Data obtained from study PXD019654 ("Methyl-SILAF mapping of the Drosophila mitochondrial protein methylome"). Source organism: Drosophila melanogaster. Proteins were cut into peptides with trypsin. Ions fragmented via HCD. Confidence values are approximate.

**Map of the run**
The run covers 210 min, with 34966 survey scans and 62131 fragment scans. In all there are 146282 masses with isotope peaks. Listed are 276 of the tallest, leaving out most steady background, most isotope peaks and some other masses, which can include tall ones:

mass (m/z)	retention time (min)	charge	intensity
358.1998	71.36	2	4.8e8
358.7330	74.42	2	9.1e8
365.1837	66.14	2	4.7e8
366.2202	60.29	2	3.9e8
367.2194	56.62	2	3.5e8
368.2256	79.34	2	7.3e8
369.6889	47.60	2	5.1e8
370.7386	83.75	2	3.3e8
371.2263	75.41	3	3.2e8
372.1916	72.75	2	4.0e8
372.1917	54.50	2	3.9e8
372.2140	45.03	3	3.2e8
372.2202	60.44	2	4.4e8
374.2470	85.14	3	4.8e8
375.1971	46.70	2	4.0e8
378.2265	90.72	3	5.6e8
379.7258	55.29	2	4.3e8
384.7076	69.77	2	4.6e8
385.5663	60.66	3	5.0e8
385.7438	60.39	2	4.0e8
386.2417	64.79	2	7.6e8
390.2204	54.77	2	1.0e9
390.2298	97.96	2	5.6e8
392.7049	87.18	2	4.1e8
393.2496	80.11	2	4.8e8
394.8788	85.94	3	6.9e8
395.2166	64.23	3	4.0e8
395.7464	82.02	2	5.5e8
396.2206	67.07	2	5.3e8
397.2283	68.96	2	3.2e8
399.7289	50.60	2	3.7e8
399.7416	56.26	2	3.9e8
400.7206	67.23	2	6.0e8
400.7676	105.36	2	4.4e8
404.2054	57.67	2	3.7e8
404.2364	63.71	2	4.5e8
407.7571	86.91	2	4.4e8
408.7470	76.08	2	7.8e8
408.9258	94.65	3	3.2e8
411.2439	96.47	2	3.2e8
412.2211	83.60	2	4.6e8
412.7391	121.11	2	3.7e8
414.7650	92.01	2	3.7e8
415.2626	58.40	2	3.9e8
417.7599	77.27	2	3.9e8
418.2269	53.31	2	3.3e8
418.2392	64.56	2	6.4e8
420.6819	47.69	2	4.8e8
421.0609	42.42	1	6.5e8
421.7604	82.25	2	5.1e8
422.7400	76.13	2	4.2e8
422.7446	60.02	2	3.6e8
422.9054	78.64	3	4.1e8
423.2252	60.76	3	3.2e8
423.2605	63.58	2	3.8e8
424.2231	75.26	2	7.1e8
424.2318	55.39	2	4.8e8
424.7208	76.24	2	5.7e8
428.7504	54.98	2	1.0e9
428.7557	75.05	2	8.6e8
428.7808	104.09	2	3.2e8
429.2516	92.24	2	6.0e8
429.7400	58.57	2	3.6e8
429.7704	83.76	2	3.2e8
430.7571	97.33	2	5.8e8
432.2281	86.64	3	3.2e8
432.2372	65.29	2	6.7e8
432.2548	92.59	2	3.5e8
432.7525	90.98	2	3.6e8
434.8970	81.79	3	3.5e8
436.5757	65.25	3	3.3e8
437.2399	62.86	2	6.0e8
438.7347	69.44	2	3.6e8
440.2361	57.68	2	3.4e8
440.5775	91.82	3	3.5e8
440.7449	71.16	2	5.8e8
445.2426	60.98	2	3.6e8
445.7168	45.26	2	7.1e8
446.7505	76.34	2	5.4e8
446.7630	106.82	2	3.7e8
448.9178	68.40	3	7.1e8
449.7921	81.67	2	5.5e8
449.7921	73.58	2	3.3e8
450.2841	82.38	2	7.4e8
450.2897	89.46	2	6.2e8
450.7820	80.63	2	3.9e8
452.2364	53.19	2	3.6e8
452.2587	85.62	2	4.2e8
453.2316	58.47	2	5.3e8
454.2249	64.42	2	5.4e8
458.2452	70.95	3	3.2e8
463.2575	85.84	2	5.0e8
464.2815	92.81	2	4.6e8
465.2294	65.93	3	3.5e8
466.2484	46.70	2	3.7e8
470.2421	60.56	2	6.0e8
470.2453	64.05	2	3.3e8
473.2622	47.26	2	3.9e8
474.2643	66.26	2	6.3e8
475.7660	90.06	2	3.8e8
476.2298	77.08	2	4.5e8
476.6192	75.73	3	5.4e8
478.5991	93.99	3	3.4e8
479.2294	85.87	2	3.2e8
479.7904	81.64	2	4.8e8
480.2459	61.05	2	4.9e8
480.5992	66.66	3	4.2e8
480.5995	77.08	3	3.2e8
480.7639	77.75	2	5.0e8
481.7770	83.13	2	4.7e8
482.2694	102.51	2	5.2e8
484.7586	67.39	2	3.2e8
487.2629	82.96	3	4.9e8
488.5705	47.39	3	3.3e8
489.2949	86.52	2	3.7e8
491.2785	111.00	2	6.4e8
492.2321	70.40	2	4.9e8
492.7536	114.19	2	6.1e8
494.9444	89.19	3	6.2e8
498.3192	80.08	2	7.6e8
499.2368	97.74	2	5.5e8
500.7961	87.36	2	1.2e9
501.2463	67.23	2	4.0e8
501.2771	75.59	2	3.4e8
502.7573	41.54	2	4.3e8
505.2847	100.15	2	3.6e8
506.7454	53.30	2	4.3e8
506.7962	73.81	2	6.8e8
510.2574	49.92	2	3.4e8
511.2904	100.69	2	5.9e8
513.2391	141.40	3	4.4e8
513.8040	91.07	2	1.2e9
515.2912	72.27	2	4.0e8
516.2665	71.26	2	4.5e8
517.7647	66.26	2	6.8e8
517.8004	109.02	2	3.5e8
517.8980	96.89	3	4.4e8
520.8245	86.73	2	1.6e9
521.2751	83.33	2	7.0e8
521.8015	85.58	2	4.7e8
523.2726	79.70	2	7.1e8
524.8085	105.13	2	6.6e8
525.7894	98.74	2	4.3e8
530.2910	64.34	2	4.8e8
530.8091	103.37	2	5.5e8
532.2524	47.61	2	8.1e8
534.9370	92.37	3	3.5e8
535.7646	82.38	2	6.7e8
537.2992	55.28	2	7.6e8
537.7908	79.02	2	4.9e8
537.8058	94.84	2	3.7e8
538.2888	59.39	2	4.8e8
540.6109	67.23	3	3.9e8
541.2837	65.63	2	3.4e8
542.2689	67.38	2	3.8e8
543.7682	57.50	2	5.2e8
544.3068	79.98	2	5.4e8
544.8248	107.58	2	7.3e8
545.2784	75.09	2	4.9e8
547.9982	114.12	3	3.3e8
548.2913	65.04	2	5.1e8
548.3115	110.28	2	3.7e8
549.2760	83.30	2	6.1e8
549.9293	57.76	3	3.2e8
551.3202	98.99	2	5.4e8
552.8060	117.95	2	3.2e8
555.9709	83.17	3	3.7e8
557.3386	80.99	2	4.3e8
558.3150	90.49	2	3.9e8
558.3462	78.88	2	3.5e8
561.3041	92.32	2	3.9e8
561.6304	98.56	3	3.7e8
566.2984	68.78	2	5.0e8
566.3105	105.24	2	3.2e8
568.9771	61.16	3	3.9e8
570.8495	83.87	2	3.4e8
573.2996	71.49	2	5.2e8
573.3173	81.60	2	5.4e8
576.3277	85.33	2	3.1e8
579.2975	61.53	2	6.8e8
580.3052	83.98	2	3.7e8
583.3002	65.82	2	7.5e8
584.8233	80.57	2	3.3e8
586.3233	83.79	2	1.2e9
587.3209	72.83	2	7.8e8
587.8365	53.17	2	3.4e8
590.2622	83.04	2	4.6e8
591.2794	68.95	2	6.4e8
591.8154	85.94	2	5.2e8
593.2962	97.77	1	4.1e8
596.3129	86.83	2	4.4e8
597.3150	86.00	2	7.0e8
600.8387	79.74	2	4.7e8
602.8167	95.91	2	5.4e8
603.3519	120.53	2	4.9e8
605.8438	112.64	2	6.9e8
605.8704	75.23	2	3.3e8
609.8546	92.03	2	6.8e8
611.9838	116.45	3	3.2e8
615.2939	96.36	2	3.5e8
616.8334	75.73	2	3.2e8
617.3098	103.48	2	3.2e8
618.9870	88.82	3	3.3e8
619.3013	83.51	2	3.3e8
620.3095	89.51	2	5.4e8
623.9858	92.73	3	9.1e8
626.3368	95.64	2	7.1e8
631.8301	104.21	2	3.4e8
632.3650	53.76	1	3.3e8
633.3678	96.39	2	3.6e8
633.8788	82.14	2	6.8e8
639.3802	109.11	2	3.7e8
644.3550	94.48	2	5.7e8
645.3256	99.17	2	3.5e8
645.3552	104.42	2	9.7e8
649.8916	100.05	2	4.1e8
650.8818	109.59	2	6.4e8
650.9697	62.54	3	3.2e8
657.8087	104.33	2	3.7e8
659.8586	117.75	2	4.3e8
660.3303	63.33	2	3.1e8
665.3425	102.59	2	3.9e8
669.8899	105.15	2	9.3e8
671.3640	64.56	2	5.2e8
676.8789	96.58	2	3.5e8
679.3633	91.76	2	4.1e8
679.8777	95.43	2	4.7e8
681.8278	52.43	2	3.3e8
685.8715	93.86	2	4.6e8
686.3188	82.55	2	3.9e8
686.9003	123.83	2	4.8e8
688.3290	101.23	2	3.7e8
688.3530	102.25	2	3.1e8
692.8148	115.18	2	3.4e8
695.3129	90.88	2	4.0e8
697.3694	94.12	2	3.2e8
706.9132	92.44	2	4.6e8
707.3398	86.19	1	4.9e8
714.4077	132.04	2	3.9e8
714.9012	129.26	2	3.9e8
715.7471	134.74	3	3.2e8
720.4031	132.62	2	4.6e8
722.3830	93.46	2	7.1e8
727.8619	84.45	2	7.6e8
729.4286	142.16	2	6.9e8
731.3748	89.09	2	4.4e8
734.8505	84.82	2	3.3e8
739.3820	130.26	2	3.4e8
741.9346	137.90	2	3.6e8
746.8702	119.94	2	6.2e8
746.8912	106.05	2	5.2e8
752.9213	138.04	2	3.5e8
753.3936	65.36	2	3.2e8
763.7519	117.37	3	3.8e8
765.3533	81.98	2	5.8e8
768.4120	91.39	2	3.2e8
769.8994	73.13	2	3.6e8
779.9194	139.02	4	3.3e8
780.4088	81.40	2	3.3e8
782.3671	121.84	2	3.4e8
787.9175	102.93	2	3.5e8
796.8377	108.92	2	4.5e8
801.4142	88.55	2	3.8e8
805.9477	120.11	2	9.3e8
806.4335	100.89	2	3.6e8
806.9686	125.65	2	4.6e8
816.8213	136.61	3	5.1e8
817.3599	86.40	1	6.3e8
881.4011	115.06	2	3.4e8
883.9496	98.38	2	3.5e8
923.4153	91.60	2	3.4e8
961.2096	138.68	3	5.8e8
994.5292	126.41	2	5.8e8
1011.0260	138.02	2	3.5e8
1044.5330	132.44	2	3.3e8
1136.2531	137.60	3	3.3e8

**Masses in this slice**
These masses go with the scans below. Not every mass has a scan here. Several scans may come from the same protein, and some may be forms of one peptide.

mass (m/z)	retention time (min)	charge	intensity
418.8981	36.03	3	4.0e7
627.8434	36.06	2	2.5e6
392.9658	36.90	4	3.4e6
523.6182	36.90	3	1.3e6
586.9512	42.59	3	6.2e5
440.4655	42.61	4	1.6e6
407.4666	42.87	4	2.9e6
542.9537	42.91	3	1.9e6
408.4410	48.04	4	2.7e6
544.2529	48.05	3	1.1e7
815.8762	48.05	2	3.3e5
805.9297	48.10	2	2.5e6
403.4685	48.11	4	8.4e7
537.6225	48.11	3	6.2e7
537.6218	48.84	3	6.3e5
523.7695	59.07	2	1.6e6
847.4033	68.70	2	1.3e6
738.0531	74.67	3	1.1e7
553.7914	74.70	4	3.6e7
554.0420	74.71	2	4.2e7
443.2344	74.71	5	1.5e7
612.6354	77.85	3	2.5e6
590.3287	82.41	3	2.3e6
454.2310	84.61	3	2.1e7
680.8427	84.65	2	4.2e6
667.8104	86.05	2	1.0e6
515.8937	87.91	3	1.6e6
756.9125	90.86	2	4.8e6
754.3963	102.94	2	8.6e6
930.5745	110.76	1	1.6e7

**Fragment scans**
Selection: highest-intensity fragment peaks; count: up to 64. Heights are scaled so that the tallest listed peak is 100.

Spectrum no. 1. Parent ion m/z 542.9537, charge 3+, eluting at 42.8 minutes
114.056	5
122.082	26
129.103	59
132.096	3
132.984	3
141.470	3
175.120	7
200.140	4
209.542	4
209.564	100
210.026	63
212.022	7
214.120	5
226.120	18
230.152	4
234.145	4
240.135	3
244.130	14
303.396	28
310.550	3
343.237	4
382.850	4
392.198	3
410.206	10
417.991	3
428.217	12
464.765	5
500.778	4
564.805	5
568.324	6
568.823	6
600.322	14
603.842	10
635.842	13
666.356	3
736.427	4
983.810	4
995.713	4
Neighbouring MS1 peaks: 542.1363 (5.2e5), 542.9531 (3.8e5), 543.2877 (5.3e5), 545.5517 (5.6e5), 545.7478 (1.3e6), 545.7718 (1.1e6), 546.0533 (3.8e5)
Assigned peaks: y11++ = 600.322, y12++ = 635.842, b4 = 428.217, b4-H2O = 410.206, y12-CH4SO++ = 603.842, y1 = 175.120, y11-CH4SO++ M+1 = 568.823, y11-CH4SO++ = 568.324, y10++ = 564.805, y8++ = 464.765, b1 = 114.056, y7-CH4SO = 736.427
Candidate sequences:
1. [Acetyl]-ADKAAAEKPAGRPM[Oxidation]R, high
Source protein: Reduction of Rh1, isoform A (roh, Q0E8X7)

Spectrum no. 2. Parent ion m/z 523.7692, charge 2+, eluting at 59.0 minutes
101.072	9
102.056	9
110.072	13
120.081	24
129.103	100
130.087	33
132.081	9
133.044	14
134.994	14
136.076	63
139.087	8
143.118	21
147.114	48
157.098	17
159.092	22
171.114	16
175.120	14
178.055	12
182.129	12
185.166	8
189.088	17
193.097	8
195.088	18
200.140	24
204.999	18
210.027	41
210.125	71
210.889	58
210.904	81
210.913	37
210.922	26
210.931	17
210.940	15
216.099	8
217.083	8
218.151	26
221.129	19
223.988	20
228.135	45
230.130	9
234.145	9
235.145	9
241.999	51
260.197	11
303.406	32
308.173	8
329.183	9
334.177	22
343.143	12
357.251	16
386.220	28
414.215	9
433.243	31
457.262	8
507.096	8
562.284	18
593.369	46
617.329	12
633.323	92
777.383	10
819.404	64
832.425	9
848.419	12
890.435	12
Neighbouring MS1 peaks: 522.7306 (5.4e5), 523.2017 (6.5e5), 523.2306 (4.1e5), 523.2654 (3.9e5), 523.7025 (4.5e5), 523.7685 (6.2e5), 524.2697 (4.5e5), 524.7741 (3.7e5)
Assigned peaks: a1 = 129.103, y6 = 633.323, b2-H2O = 210.125, y7 = 819.404, y1 = 147.114, b2 = 228.135, y1-NH3 = 130.087, y4 = 433.243, a3 = 386.220, y2 = 218.151, a2 = 200.140, imm(W) = 159.092, y5 = 562.284, ES-CO internal = 189.088, b1 = 157.098, y8 = 890.435, y3-NH3 = 329.183, imm(Q) = 101.072, imm(E) = 102.056, b3 = 414.215, SQ internal = 216.099, ES internal = 217.083
Candidate sequences:
1. [Formyl]-KAWAESQAK, high
Source protein: Reduction of Rh1, isoform A (roh, Q0E8X7)

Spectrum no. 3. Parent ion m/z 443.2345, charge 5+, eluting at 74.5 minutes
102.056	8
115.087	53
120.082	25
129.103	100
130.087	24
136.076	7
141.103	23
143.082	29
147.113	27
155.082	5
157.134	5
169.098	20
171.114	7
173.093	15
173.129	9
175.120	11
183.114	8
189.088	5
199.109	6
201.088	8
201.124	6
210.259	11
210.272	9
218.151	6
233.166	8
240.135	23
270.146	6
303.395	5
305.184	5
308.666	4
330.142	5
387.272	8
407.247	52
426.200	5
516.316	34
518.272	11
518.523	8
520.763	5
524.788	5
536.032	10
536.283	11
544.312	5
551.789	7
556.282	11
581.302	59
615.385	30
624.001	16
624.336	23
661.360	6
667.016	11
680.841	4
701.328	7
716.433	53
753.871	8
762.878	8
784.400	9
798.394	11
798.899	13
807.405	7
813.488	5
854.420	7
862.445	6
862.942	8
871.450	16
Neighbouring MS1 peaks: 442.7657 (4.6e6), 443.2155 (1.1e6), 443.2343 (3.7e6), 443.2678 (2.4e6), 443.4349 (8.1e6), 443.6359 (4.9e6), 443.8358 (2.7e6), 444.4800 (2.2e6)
Assigned peaks: y1-H2O = 129.103, y15+++ = 581.302, a2 = 115.087, b2 = 143.082, y1 = 147.113, imm(F) = 120.082, y1-NH3 = 130.087, y16+++ M+1 = 624.336, y16+++ = 624.001, y15++ = 871.450, y17+++ = 667.016, y15-NH3++ = 862.942, imm(E) = 102.056, imm(Y) = 136.076, y2-NH3 = 201.124, y2 = 218.151, y15-H2O++ = 862.445, y3 = 305.184, y11++ = 680.841
Candidate sequences:
1. AAAEKPAGRPMRYPYTFSAK, high
Source protein: Reduction of Rh1, isoform A (roh, Q0E8X7)

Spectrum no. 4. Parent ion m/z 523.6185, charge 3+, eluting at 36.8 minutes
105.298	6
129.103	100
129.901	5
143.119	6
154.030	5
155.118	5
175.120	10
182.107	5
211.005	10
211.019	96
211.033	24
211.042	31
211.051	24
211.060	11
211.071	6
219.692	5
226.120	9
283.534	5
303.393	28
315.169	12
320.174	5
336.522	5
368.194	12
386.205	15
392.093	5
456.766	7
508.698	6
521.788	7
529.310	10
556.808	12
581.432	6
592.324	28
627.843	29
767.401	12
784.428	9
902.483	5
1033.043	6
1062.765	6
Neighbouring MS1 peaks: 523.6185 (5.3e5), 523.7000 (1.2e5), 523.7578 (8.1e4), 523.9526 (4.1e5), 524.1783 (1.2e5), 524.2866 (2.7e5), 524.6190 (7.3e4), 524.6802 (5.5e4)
Assigned peaks: y12++ = 627.843, y11++ = 592.324, b4 = 386.205, b4-H2O = 368.194, y10++ = 556.808, b8-H2O = 767.401, b3 = 315.169, y1 = 175.120, y7 = 784.428, PAG internal = 226.120, y8++ = 456.766
Candidate sequences:
1. ADKAAAEKPAGRPMR, high
Source protein: Reduction of Rh1, isoform A (roh, Q0E8X7)

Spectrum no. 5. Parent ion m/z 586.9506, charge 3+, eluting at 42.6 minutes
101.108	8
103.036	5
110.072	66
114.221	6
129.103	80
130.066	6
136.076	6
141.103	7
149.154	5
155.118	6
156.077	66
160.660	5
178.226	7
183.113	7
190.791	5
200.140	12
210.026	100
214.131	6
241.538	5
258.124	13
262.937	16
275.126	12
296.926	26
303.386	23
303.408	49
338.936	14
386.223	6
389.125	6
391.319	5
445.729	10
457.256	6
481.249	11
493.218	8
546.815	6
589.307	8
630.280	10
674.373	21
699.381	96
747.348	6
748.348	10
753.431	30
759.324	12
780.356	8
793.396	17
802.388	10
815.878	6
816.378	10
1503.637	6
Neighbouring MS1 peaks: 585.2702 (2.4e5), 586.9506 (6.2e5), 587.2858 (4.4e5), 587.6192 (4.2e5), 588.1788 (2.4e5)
Assigned peaks: y1 = 156.077, imm(H) = 110.072, y6 = 759.324, y2-H2O = 275.126, b2 = 200.140, y5 = 630.280, b14++ = 802.388, y14++ M+1 = 816.378, y13++ = 780.356, y4 = 493.218, a1 = 101.108, b2-NH3 = 183.113, y14++ = 815.878, b4 = 457.256, b3 = 386.223
Candidate sequences:
1. KAWAESQAKEHAEHH, very high
Source protein: Reduction of Rh1, isoform A (roh, Q0E8X7)

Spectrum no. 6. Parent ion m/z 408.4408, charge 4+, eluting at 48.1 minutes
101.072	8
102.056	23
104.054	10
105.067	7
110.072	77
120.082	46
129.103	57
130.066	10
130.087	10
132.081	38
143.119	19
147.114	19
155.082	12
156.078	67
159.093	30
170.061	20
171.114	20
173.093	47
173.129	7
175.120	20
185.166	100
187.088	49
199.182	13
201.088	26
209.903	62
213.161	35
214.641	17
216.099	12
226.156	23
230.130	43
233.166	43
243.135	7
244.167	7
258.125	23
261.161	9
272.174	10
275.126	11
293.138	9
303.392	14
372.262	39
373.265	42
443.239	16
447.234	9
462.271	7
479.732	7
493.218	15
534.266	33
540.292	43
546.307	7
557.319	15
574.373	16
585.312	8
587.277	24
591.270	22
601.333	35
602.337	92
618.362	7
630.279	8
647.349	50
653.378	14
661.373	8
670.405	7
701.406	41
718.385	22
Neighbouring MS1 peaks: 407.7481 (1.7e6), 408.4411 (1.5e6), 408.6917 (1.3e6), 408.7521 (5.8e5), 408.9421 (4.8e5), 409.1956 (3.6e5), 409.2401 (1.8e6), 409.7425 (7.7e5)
Relative to scan 5, the neutral mass is about 128.10 Da lighter. The peaks in common include that scan's y1, y4 and y5. Shifted by that mass: scan 5's b3 to 258.125 (b2 here).
Assigned peaks: imm(H) = 110.072, y1 = 156.078, a2 = 230.130, imm(W) = 159.093, y10++ = 587.277, imm(E) = 102.056, b2 = 258.125, y4 = 493.218, y2-H2O = 275.126, y2 = 293.138, imm(Q) = 101.072, y5 = 630.279, y8++ = 479.732
Candidate sequences:
1. AWAESQAKEHAEHH, very high
Source protein: Reduction of Rh1, isoform A (roh, Q0E8X7)

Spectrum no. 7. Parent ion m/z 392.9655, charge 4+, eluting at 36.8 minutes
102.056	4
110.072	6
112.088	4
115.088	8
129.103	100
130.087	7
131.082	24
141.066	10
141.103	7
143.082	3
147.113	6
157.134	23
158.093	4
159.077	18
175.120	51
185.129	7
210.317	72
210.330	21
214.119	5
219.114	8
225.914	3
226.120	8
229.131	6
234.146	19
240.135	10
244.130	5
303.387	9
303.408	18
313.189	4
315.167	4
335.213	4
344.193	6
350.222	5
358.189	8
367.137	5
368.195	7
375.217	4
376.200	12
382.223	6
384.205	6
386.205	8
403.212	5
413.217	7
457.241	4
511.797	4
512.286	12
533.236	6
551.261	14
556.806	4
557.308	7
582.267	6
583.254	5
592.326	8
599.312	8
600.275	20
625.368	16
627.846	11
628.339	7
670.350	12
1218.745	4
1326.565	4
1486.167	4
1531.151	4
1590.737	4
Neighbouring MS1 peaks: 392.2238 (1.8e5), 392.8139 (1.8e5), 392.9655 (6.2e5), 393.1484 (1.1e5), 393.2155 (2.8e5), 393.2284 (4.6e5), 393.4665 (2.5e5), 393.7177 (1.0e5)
The same neutral mass as scan 4, at another charge and at about the same time. Recurring here: scan 4's b3, b4, y1, y10++, y11++ and y12++.
Assigned peaks: y1 = 175.120, a2 = 159.077, y9-H2O++ = 512.286, y6-NH3 = 670.350, y12++ = 627.846, b4 = 386.205, y11++ = 592.326, PAG internal = 226.120, y5-NH3 = 599.312, b4-H2O = 368.195, y6++ = 344.193, PAGR internal = 382.223, b8-H2O++ = 384.205, y3 = 403.212, AAA internal = 214.119, b3 = 315.167, y10++ = 556.806, b5 = 457.241, y1-NH3 = 158.093, imm(E) = 102.056, imm(R-NH3) = 112.088
Candidate sequences:
1. ADKAAAEKPAGRPMR, high
Source protein: Reduction of Rh1, isoform A (roh, Q0E8X7)

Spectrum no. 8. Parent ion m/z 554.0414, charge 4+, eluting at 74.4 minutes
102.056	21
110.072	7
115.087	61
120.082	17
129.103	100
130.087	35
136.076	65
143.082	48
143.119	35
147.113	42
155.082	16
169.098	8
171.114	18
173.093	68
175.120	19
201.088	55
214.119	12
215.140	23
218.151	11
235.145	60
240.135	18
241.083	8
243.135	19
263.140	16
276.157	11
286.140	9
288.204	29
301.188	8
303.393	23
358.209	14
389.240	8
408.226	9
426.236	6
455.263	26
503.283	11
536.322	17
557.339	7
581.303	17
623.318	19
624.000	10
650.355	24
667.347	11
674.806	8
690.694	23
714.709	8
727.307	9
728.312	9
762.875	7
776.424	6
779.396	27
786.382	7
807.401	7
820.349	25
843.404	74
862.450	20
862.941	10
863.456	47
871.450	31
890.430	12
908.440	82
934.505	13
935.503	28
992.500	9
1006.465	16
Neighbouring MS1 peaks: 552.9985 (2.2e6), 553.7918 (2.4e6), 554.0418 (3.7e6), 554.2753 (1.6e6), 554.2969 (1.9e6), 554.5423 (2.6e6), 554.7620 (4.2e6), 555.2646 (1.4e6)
Assigned peaks: y1-H2O = 129.103, imm(Y) = 136.076, a2 = 115.087, b2 = 143.082, y1 = 147.113, y1-NH3 = 130.087, y15++ = 871.450, y16++ = 935.503, y18+++ = 690.694, imm(E) = 102.056, y15-H2O++ = 862.450, y15+++ = 581.303, imm(F) = 120.082, b3 = 214.119, y2 = 218.151, y16+++ = 624.000, y15-NH3++ = 862.941, AEKP internal = 426.236
Candidate sequences:
1. AAAEKPAGRPMRYPYTFSAK via the M+1 peak, moderate
Source protein: Reduction of Rh1, isoform A (roh, Q0E8X7), if the peptide is right

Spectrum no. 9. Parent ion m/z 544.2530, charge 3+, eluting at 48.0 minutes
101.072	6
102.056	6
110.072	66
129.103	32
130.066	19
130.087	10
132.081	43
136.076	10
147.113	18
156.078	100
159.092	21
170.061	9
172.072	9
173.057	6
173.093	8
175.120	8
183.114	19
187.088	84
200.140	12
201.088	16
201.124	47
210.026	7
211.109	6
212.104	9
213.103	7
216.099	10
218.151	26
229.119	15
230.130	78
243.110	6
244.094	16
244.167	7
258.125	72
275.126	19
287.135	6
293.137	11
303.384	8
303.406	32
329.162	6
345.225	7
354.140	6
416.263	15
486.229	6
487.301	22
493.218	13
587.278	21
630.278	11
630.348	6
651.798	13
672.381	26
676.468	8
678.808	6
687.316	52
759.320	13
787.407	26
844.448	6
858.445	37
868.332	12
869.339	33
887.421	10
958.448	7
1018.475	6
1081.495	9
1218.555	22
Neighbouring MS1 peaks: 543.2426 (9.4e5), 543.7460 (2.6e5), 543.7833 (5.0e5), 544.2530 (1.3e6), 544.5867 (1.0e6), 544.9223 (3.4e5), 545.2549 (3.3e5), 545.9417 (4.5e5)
Same neutral mass as scan 6, at another charge and at about the same time. Shared peaks include that scan's b2, y1, y2, y4, y5 and y10++.
Assigned peaks: y1 = 156.078, a2 = 230.130, b2 = 258.125, imm(H) = 110.072, y12++ = 687.316, imm(W) = 159.092, y10++ = 587.278, y2-H2O = 275.126, y11++ = 651.798, y6 = 759.320, y4 = 493.218, y5 = 630.278, y2 = 293.137, y7 = 887.421, y8 = 958.448, imm(E) = 102.056, y12-NH3++ = 678.808, b3 = 329.162, SQA internal = 287.135, imm(Q) = 101.072
Candidate sequences:
1. AWAESQAKEHAEHH, very high
Source protein: Reduction of Rh1, isoform A (roh, Q0E8X7)

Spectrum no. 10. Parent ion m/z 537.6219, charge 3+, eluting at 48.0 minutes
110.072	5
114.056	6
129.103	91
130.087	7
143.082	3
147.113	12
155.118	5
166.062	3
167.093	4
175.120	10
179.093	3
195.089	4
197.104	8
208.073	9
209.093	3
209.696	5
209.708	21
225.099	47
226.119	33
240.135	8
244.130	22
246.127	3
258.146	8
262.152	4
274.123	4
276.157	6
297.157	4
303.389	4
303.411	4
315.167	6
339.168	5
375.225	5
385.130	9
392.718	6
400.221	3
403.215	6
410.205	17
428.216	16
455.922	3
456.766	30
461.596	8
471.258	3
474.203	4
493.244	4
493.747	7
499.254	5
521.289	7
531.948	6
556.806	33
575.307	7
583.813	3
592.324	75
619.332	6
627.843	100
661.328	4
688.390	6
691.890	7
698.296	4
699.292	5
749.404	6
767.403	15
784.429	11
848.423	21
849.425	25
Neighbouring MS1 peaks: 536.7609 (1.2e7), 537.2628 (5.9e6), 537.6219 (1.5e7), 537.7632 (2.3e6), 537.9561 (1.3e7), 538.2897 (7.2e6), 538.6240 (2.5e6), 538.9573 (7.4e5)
Relative to scan 1, this peptide measures about 16.00 Da lighter. Shared peaks include scan 1's b1, b4 and y1. Moved by the same mass, divided by the ion's charge: scan 1's y8++ to 456.766, y10++ to 556.806, y11++ to 592.324, y12++ to 627.843.
Assigned peaks: y12++ = 627.843, y11++ = 592.324, y10++ = 556.806, PAG internal = 226.119, y8++ = 456.766, DK internal = 244.130, b4-H2O = 410.205, b4 = 428.216, y7-NH3 = 767.403, y7 = 784.429, y1 = 175.120, EK-H2O internal = 240.135, EK internal = 258.146, y13+++ = 461.596, y9++ = 521.289, y13++ = 691.890, y12-NH3++ = 619.332, y14++ = 749.404, b1 = 114.056, y7++ = 392.718, y3 = 403.215, DKA internal = 315.167, p-NH3+++ = 531.948, b5 = 499.254, b3-H2O = 339.168, a5 = 471.258, a4 = 400.221, y11-NH3++ = 583.813, AA internal = 143.082, b3++ = 179.093
Candidate sequences:
1. [Acetyl]-ADKAAAEKPAGRPMR, very high
Source protein: Reduction of Rh1, isoform A (roh, Q0E8X7)
Probable co-eluting peptide: SHC[Carbamidomethyl]IAEVEK, 2+, precursor 536.76. Ions: y1 = 147.113, b2 = 225.099, y2 = 276.157, y3 = 375.225, b3 = 385.130, y5 = 575.307, y6 = 688.390, b6 = 698.296, y7 = 848.423

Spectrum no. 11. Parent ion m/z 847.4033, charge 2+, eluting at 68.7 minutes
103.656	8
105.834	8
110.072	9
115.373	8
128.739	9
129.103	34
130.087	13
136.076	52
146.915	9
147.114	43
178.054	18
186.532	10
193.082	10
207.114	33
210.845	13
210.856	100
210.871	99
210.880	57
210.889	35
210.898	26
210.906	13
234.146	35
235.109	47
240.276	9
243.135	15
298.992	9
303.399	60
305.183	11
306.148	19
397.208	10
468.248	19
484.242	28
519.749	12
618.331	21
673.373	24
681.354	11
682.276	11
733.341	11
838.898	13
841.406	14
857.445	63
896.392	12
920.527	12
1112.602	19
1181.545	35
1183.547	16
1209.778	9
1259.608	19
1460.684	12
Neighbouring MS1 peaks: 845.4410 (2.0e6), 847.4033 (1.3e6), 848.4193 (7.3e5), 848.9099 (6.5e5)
Assigned peaks: y7 = 857.445, imm(Y) = 136.076, b2 = 235.109, y1 = 147.114, y2 = 234.146, y1-H2O = 129.103, a2 = 207.114, y4 = 484.242, y10 = 1259.608, b3 = 306.148, y1-NH3 = 130.087, y3 = 397.208
Candidate sequences:
1. YAAEC[Carbamidomethyl]NKPYISYSK, very high
Source protein: LP16703p (CG7587-RA, D3DMY9)

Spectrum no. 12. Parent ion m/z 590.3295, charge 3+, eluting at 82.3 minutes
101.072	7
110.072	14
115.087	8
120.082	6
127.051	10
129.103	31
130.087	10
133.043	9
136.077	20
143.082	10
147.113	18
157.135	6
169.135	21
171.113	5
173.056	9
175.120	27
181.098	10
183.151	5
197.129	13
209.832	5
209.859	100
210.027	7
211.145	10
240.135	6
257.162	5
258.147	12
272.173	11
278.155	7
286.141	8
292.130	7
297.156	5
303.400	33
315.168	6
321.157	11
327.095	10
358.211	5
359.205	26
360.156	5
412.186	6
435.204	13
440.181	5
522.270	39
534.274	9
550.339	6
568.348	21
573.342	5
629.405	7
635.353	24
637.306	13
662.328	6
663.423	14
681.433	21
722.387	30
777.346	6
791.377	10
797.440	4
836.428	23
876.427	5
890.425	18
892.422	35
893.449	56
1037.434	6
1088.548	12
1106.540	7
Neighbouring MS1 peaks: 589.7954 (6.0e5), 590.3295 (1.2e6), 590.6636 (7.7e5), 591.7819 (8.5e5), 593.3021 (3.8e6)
Assigned peaks: y7 = 892.422, y1-H2O = 129.103, b7 = 681.433, b6 = 568.348, y1 = 147.113, b7-H2O = 663.423, y3 = 435.204, y9 = 1088.548, y2-NH3 = 258.147, y1-NH3 = 130.087, y6 = 791.377, imm(C(cam)) = 133.043, y4 = 534.274, a2 = 101.072, b3-NH3 = 240.135, b6-H2O = 550.339, b3-H2O++ = 120.082, y5 = 662.328, b4 = 358.211, b3 = 257.162
Candidate sequences:
1. AGKTPLIPVTEQVC[Carbamidomethyl]QK, very high
Source protein: LP16703p (CG7587-RA, D3DMY9)

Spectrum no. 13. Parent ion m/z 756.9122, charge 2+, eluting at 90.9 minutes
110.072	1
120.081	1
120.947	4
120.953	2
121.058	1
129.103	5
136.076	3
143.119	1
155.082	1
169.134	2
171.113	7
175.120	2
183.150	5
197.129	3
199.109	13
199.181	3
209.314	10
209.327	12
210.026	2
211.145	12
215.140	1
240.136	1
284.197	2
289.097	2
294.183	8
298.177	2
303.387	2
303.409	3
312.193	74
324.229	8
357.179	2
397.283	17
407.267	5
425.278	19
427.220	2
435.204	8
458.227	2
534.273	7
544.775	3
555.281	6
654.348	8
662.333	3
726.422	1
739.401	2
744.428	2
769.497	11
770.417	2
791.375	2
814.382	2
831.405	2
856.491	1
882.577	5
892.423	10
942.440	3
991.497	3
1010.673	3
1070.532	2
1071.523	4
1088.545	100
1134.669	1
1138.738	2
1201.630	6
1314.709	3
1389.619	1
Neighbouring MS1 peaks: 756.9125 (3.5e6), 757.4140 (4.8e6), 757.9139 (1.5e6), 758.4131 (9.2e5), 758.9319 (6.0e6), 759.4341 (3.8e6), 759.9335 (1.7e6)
Relative to scan 12, this peptide measures about 256.16 Da lighter. Shared peaks include scan 12's y3, y4, y5, y6, y7 and y9. Moved by the same mass: that scan's b6 to 312.193 (b3 here), b7 to 425.278 (b4 here).
Assigned peaks: y9 = 1088.545, b3 = 312.193, b4 = 425.278, a4 = 397.283, b2 = 199.109, PL internal = 211.145, y7 = 892.423, y3 = 435.204, PVTEQV internal = 654.348, b3-H2O = 294.183, PLI internal = 324.229, a2 = 171.113, y4 = 534.273, PVTEQ internal = 555.281, y10 = 1201.630, PL-CO internal = 183.150, b4-H2O = 407.267, y1-H2O = 129.103, y9-NH3 = 1071.523, y5 = 662.333, y9++ = 544.775, y8 = 991.497, y11 = 1314.709, PV internal = 197.129, PV-CO internal = 169.134, y6 = 791.375, PVTE internal = 427.220, y9-H2O = 1070.532, VTEQ internal = 458.227, a3 = 284.197, C[Carbamidomethyl]Q internal = 289.097, PVT internal = 298.177, EQV internal = 357.179
Candidate sequences:
1. TPLIPVTEQVC[Carbamidomethyl]QK, very high
Source protein: LP16703p (CG7587-RA, D3DMY9)
Probable co-eluting peptide: ATTTQKLPLVIATR, 2+, precursor 756.96. Ions: y1 = 175.120, b7 = 744.428, y7 = 769.497, y8 = 882.577, y9 = 1010.673, y10 = 1138.738

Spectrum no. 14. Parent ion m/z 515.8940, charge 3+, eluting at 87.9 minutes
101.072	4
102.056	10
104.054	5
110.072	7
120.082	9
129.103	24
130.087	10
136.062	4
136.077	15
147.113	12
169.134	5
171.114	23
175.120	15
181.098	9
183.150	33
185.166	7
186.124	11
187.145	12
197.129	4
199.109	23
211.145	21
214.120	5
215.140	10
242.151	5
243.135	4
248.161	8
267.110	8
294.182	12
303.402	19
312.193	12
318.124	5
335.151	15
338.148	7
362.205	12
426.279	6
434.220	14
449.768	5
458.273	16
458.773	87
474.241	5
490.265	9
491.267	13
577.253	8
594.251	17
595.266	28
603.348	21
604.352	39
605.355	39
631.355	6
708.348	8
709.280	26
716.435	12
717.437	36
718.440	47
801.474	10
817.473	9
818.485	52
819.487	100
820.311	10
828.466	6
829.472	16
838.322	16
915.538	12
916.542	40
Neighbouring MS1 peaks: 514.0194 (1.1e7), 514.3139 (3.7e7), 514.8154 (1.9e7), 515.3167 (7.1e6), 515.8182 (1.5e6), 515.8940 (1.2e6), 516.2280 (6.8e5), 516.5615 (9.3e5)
Assigned peaks: b5 = 595.266, y5 = 709.280, y4 = 594.251, y6 = 838.322, y2 = 335.151, y1 = 175.120, y3 = 434.220, y6-H2O = 820.311, a1 = 102.056, b2 = 267.110, b5-H2O = 577.253, b6 = 708.348, b3 = 338.148, imm(H) = 110.072, y2-NH3 = 318.124
Candidate sequences:
1. EHAWALEDC[Carbamidomethyl]VC[Carbamidomethyl]R, very high
Source protein: LP16703p (CG7587-RA, D3DMY9)
Probable co-eluting peptide: LPTLLQNTK, 2+, precursor 514.31. Ions: y1 = 147.113, b2 = 211.145, y2 = 248.161, b3 = 312.193, y3 = 362.205, y4 = 490.265, y5 = 603.348, y6 = 716.435

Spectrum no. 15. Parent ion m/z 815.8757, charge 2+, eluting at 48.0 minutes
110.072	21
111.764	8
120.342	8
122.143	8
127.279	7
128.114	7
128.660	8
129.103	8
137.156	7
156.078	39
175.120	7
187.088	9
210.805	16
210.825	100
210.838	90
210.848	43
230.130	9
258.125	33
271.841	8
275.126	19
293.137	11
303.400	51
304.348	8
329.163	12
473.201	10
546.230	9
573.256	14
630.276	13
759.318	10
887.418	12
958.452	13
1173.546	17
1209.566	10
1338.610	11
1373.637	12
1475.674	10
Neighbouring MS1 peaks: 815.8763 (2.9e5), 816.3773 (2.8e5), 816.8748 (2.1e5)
The same neutral mass as scan 9, at another charge and at about the same time. Recurring here: that scan's b2, b3, y1, y2, y5, y6, y7 and y8.
Assigned peaks: y1 = 156.078, b2 = 258.125, imm(H) = 110.072, y2-H2O = 275.126, y10 = 1173.546, y8 = 958.452, y5 = 630.276, y7 = 887.418, y12 = 1373.637, b3 = 329.163, y2 = 293.137, b12 = 1338.610, b11 = 1209.566, y6 = 759.318, b13 = 1475.674, a2 = 230.130
Candidate sequences:
1. AWAESQAKEHAEHH, very high
Source protein: Reduction of Rh1, isoform A (roh, Q0E8X7)

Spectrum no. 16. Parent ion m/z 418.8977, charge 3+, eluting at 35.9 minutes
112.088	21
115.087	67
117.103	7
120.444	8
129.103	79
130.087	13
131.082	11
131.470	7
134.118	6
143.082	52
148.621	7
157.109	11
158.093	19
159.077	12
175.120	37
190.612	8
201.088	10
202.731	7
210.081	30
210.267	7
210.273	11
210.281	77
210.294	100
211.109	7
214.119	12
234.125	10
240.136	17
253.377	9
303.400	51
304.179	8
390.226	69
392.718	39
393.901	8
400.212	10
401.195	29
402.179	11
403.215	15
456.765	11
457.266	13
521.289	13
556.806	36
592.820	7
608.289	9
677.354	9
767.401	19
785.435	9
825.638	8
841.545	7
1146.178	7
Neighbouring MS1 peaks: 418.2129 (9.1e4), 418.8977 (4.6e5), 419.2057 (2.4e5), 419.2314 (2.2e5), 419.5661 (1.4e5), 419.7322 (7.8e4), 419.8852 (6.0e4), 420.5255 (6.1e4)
Compared with scan 7, this peptide measures about 314.16 Da lighter. Recurring here: that scan's y1, y3 and y10++. Shifted by that mass: that scan's b5 to 143.082 (b2 here).
Assigned peaks: a2 = 115.087, b2 = 143.082, y7++ = 392.718, y1 = 175.120, y10++ = 556.806, imm(R-NH3) = 112.088, y1-NH3 = 158.093, y7-NH3 = 767.401, y3 = 403.215, y9++ = 521.289, b3 = 214.119, y8++ = 456.765, y1-H2O = 157.109
Candidate sequences:
1. AAAEKPAGRPMR, very high
Source protein: Reduction of Rh1, isoform A (roh, Q0E8X7)

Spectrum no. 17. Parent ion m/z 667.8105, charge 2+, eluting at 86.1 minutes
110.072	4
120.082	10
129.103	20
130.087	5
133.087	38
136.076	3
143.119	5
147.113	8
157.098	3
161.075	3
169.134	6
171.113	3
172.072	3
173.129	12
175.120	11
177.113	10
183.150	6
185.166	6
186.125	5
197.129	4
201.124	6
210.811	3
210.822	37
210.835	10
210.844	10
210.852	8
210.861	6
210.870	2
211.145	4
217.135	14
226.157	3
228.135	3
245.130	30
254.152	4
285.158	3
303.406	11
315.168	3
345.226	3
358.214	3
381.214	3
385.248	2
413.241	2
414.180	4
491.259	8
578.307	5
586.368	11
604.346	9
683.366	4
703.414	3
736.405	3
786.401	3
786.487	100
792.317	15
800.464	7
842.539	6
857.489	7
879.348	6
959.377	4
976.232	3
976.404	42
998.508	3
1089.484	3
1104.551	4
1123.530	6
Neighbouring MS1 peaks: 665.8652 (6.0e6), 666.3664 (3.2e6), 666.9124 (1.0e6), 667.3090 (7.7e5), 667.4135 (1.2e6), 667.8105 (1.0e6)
Assigned peaks: y9 = 976.404, b2 = 245.130, y1-H2O = 129.103, y7 = 792.317, a2 = 217.135, imm(F) = 120.082, y1 = 147.113, y8 = 879.348, y1-NH3 = 130.087, y2-H2O = 186.125, y9-NH3 = 959.377, b3 = 358.214, y10 = 1089.484
Candidate sequences:
1. FPIPSPC[Carbamidomethyl]GC[Carbamidomethyl]NGK via the M+1 peak, high
Source protein: LP16703p (CG7587-RA, D3DMY9)

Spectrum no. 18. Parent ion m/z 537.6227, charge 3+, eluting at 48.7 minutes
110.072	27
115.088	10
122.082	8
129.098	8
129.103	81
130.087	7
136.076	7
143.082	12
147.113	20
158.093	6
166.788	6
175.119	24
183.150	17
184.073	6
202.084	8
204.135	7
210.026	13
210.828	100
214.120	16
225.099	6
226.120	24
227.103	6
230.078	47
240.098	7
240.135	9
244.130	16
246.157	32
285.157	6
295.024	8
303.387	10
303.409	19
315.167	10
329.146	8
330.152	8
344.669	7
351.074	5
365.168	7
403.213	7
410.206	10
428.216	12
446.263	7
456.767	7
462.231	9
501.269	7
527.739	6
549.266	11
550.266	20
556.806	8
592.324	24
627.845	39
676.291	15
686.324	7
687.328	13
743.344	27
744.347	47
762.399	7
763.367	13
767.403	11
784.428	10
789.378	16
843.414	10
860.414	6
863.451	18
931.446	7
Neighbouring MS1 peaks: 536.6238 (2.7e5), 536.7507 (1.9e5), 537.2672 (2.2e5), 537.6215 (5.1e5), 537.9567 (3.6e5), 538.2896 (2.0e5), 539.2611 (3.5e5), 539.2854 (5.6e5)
Same precursor as scan 10. The peaks in common include scan 10's b4, y1, y3, y7, y8++, y10++, y11++ and y12++.
Assigned peaks: y12++ = 627.845, y11++ = 592.324, y1 = 175.119, b4 = 428.216, y7-NH3 = 767.403, b4-H2O = 410.206, y7 = 784.428, y10++ = 556.806, y8++ = 456.767, y3 = 403.213, y1-NH3 = 158.093
Candidate sequences:
1. [Acetyl]-ADKAAAEKPAGRPMR, very high
Source protein: Reduction of Rh1, isoform A (roh, Q0E8X7)

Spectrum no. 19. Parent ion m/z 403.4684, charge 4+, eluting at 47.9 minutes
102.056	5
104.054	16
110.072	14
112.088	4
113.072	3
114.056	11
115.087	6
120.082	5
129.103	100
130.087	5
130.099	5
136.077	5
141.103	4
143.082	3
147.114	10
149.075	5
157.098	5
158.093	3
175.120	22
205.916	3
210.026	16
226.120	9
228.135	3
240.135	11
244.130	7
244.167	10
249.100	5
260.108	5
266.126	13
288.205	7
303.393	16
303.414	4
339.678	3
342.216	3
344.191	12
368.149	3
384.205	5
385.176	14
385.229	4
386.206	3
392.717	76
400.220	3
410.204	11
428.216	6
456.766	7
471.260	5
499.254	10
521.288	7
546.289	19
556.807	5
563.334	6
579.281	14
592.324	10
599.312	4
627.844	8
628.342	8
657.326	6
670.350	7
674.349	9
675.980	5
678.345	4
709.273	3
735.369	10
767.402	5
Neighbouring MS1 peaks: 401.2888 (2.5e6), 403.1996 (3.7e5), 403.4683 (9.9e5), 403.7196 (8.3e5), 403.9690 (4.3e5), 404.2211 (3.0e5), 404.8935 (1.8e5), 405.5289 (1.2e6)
Same neutral mass as scan 10, at another charge and at about the same time. Shared peaks include that scan's b5, y1, y7++, y8++, y9++, y10++, y11++ and y12++.
Assigned peaks: y7++ = 392.717, y1 = 175.120, imm(M) = 104.054, y6++ = 344.191, b1 = 114.056, b4-H2O = 410.204, y11++ = 592.324, b5 = 499.254, PAG internal = 226.120, y12++ M+1 = 628.342, y12++ = 627.844, y9++ = 521.288, y6-NH3 = 670.350, y8++ = 456.766, b4 = 428.216, y7-NH3 = 767.402, y10++ = 556.807, y7-NH3++ = 384.205, imm(E) = 102.056, a5 = 471.260, imm(R-NH3) = 112.088, y5-NH3 = 599.312, DKAA internal = 386.206, KAAA internal = 342.216, y1-NH3 = 158.093, a4 = 400.220
Candidate sequences:
1. [Acetyl]-ADKAAAEKPAGRPMR, very high
Source protein: Reduction of Rh1, isoform A (roh, Q0E8X7)

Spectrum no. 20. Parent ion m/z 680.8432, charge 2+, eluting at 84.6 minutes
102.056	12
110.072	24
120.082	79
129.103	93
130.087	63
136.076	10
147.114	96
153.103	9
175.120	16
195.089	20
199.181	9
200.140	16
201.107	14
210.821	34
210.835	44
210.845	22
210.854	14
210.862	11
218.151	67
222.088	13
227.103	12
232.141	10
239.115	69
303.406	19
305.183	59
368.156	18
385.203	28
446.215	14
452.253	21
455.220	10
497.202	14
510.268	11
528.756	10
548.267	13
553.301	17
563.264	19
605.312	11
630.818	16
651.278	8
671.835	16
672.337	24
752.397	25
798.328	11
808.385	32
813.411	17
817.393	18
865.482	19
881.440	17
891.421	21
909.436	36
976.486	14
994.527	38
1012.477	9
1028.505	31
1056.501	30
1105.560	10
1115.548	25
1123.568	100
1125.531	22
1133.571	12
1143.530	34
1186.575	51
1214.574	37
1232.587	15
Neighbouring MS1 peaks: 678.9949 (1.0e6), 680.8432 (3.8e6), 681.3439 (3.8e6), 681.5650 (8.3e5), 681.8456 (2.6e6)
Relative to scan 3, this peptide measures about 851.46 Da lighter. Recurring here: scan 3's y1, y2 and y3.
Assigned peaks: y1 = 147.114, y1-H2O = 129.103, imm(F) = 120.082, y2 = 218.151, y1-NH3 = 130.087, y3 = 305.183, a10 = 1186.575, b10 = 1214.574, b7 = 909.436, b9 = 1143.530, b6 = 808.385, a8 = 1028.505, b8 = 1056.501, b3 = 385.203, y9-NH3 = 1115.548, p-NH3++ = 672.337, b9-H2O = 1125.531, b7-H2O = 891.421, y4 = 452.253, b9-H2O++ = 563.264, y7 = 813.411, y5 = 553.301, a7 = 881.440, y2-H2O = 200.140, p-H2O++ = 671.835, y8 = 976.486, a2 = 201.107, b7-H2O++ = 446.215, b4 = 548.267, imm(Y) = 136.076, b7++ = 455.220, b8++ = 528.756
Candidate sequences:
1. PMRYPYTFSAK, very high
Source protein: Reduction of Rh1, isoform A (roh, Q0E8X7)

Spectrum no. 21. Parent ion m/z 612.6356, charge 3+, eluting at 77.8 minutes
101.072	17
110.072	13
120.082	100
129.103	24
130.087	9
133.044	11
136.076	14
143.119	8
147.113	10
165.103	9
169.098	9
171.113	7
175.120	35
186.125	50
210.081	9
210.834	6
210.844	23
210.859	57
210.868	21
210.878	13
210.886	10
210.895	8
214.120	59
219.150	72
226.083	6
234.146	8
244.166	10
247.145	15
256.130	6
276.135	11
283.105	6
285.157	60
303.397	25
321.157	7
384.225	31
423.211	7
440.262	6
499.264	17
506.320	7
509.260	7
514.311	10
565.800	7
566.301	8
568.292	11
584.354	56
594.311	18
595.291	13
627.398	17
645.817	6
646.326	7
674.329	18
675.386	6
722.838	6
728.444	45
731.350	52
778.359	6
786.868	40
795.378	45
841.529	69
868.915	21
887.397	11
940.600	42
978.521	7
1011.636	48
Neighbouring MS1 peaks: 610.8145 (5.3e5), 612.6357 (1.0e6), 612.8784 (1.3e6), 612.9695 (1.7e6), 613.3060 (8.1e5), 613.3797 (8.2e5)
Assigned peaks: imm(F) = 120.082, a2 = 219.150, y12++ = 731.350, y13++ = 795.378, y13-NH3++ = 786.868, y1 = 175.120, y14++ = 868.915, y11++ = 674.329, imm(Q) = 101.072, b2 = 247.145, y7-NH3 = 887.397, imm(C(cam)) = 133.044, y9++ M+1 = 566.301, y9++ = 565.800, y8++ = 509.260, y12-NH3++ = 722.838, y10++ = 645.817
Candidate sequences:
1. VFQNGC[Carbamidomethyl]LLNEESNRR, very high
Source protein: LP16703p (CG7587-RA, D3DMY9)

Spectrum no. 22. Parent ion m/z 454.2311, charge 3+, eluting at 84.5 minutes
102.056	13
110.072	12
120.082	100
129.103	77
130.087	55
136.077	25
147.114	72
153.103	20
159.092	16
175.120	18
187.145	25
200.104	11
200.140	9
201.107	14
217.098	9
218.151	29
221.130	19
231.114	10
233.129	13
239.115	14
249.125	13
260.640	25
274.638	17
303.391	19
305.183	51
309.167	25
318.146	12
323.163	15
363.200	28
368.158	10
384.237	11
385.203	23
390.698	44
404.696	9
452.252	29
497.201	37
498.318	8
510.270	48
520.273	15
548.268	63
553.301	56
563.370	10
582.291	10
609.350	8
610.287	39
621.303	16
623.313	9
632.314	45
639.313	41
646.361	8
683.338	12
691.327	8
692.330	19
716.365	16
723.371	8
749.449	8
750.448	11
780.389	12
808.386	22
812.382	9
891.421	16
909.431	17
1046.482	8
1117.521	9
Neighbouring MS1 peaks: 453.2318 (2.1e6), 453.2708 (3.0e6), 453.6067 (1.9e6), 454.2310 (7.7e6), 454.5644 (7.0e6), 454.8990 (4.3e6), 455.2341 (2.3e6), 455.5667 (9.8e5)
The same neutral mass as scan 20, in a different charge state and at about the same time. Shared peaks include that scan's b4, b6, b7, y1, y2, y3, y4 and y5.
Assigned peaks: imm(F) = 120.082, y1-H2O = 129.103, y1 = 147.114, b4 = 548.268, y5 = 553.301, y1-NH3 = 130.087, y3 = 305.183, y10++ = 632.314, y2 = 218.151, y4 = 452.252, imm(Y) = 136.077, b3 = 385.203, b6 = 808.386, TF-CO internal = 221.130, b7 = 909.431, b4++ = 274.638, y6 = 716.365, b7-H2O = 891.421, a4 = 520.273, b5++ = 323.163, a2 = 201.107, TF internal = 249.125, a6 = 780.389, TF-H2O internal = 231.114, y2-H2O = 200.140, y10-H2O++ = 623.313, b6++ = 404.696
Candidate sequences:
1. PMRYPYTFSAK, very high
Source protein: Reduction of Rh1, isoform A (roh, Q0E8X7)

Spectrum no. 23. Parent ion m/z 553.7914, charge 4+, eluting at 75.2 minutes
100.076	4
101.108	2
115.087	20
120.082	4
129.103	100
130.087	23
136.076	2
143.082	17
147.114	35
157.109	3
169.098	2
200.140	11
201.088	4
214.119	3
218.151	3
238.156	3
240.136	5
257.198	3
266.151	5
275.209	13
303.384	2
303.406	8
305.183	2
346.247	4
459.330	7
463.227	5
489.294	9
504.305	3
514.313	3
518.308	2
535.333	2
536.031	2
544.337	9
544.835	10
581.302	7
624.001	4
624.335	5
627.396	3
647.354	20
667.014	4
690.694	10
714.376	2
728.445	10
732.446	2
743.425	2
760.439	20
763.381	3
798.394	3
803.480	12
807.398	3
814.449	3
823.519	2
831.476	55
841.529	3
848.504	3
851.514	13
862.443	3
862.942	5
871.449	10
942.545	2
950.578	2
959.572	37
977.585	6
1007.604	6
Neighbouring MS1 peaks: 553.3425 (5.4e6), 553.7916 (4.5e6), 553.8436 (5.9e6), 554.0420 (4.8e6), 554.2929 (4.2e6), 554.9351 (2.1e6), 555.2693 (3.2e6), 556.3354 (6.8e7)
Same neutral mass as scan 3, at another charge. The peaks in common include that scan's b2, y1, y2, y3, y15++, y15+++, y16+++ and y17+++.
Assigned peaks: y1-H2O = 129.103, y1 = 147.114, y1-NH3 = 130.087, a2 = 115.087, b2 = 143.082, y2-H2O = 200.140, y15++ = 871.449, y18+++ = 690.694, y15+++ = 581.302, y16+++ M+1 = 624.335, y15-NH3++ = 862.942, y17+++ = 667.014, imm(F) = 120.082, y16+++ = 624.001, y15-H2O++ = 862.443, y2 = 218.151, b3 = 214.119, imm(Y) = 136.076, y3 = 305.183, imm(K) = 101.108, y19+++ = 714.376, y19++++ = 536.031
Candidate sequences:
1. AAAEKPAGRPMRYPYTFSAK, high
Source protein: Reduction of Rh1, isoform A (roh, Q0E8X7)
Probable co-eluting peptide: RFTLELAKK, 2+, precursor 553.34. Ions: y2 = 275.209, y3 = 346.247, y4 = 459.330, b4 = 518.308, b5 = 647.354, b6 = 760.439, b7 = 831.476, b8 = 959.572

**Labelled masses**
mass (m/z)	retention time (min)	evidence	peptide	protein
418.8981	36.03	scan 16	AAAEKPAGRPMR	roh
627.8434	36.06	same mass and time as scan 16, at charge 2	AAAEKPAGRPMR	roh
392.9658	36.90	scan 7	ADKAAAEKPAGRPMR	roh
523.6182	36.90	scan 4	ADKAAAEKPAGRPMR	roh
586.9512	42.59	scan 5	KAWAESQAKEHAEHH	roh
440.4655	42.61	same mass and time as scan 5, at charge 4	KAWAESQAKEHAEHH	roh
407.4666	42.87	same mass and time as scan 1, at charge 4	[Acetyl]-ADKAAAEKPAGRPM[Oxidation]R	roh
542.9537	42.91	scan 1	[Acetyl]-ADKAAAEKPAGRPM[Oxidation]R	roh
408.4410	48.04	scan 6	AWAESQAKEHAEHH	roh
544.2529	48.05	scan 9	AWAESQAKEHAEHH	roh
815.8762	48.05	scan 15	AWAESQAKEHAEHH	roh
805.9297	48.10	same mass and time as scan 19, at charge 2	[Acetyl]-ADKAAAEKPAGRPMR	roh
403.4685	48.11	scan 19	[Acetyl]-ADKAAAEKPAGRPMR	roh
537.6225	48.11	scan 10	[Acetyl]-ADKAAAEKPAGRPMR	roh
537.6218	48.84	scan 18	[Acetyl]-ADKAAAEKPAGRPMR	roh
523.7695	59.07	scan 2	[Formyl]-KAWAESQAK	roh
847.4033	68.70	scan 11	YAAEC[Carbamidomethyl]NKPYISYSK	LP16703p (D3DMY9)
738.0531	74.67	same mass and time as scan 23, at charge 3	AAAEKPAGRPMRYPYTFSAK	roh
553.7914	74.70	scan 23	AAAEKPAGRPMRYPYTFSAK	roh
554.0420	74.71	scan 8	AAAEKPAGRPMRYPYTFSAK via the M+1 peak (uncertain)	roh, if the peptide is right
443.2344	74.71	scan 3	AAAEKPAGRPMRYPYTFSAK	roh
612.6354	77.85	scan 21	VFQNGC[Carbamidomethyl]LLNEESNRR	LP16703p (D3DMY9)
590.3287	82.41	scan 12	AGKTPLIPVTEQVC[Carbamidomethyl]QK	LP16703p (D3DMY9)
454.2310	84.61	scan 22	PMRYPYTFSAK	roh
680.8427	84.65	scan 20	PMRYPYTFSAK	roh
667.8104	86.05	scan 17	FPIPSPC[Carbamidomethyl]GC[Carbamidomethyl]NGK via the M+1 peak	LP16703p (D3DMY9)
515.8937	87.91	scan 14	EHAWALEDC[Carbamidomethyl]VC[Carbamidomethyl]R	LP16703p (D3DMY9)
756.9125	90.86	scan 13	TPLIPVTEQVC[Carbamidomethyl]QK	LP16703p (D3DMY9)
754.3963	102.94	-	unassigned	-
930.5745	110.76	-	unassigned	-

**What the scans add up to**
- Scans 1, 2, 3, 4, 5, 6, 7, 9, 10, 15, 16, 18, 19, 20, 22 and 23: 7 peptides of Reduction of Rh1, isoform A (roh, Q0E8X7). These scans cover residues 2-24 and 68-82 of its 82 residues. Scan 8 may belong here too.
- Scans 11, 12, 13, 14, 17 and 21: 6 peptides of LP16703p (CG7587-RA, D3DMY9). These scans cover residues 45-71, 74-89, 105-116 and 134-147 of its 148 residues.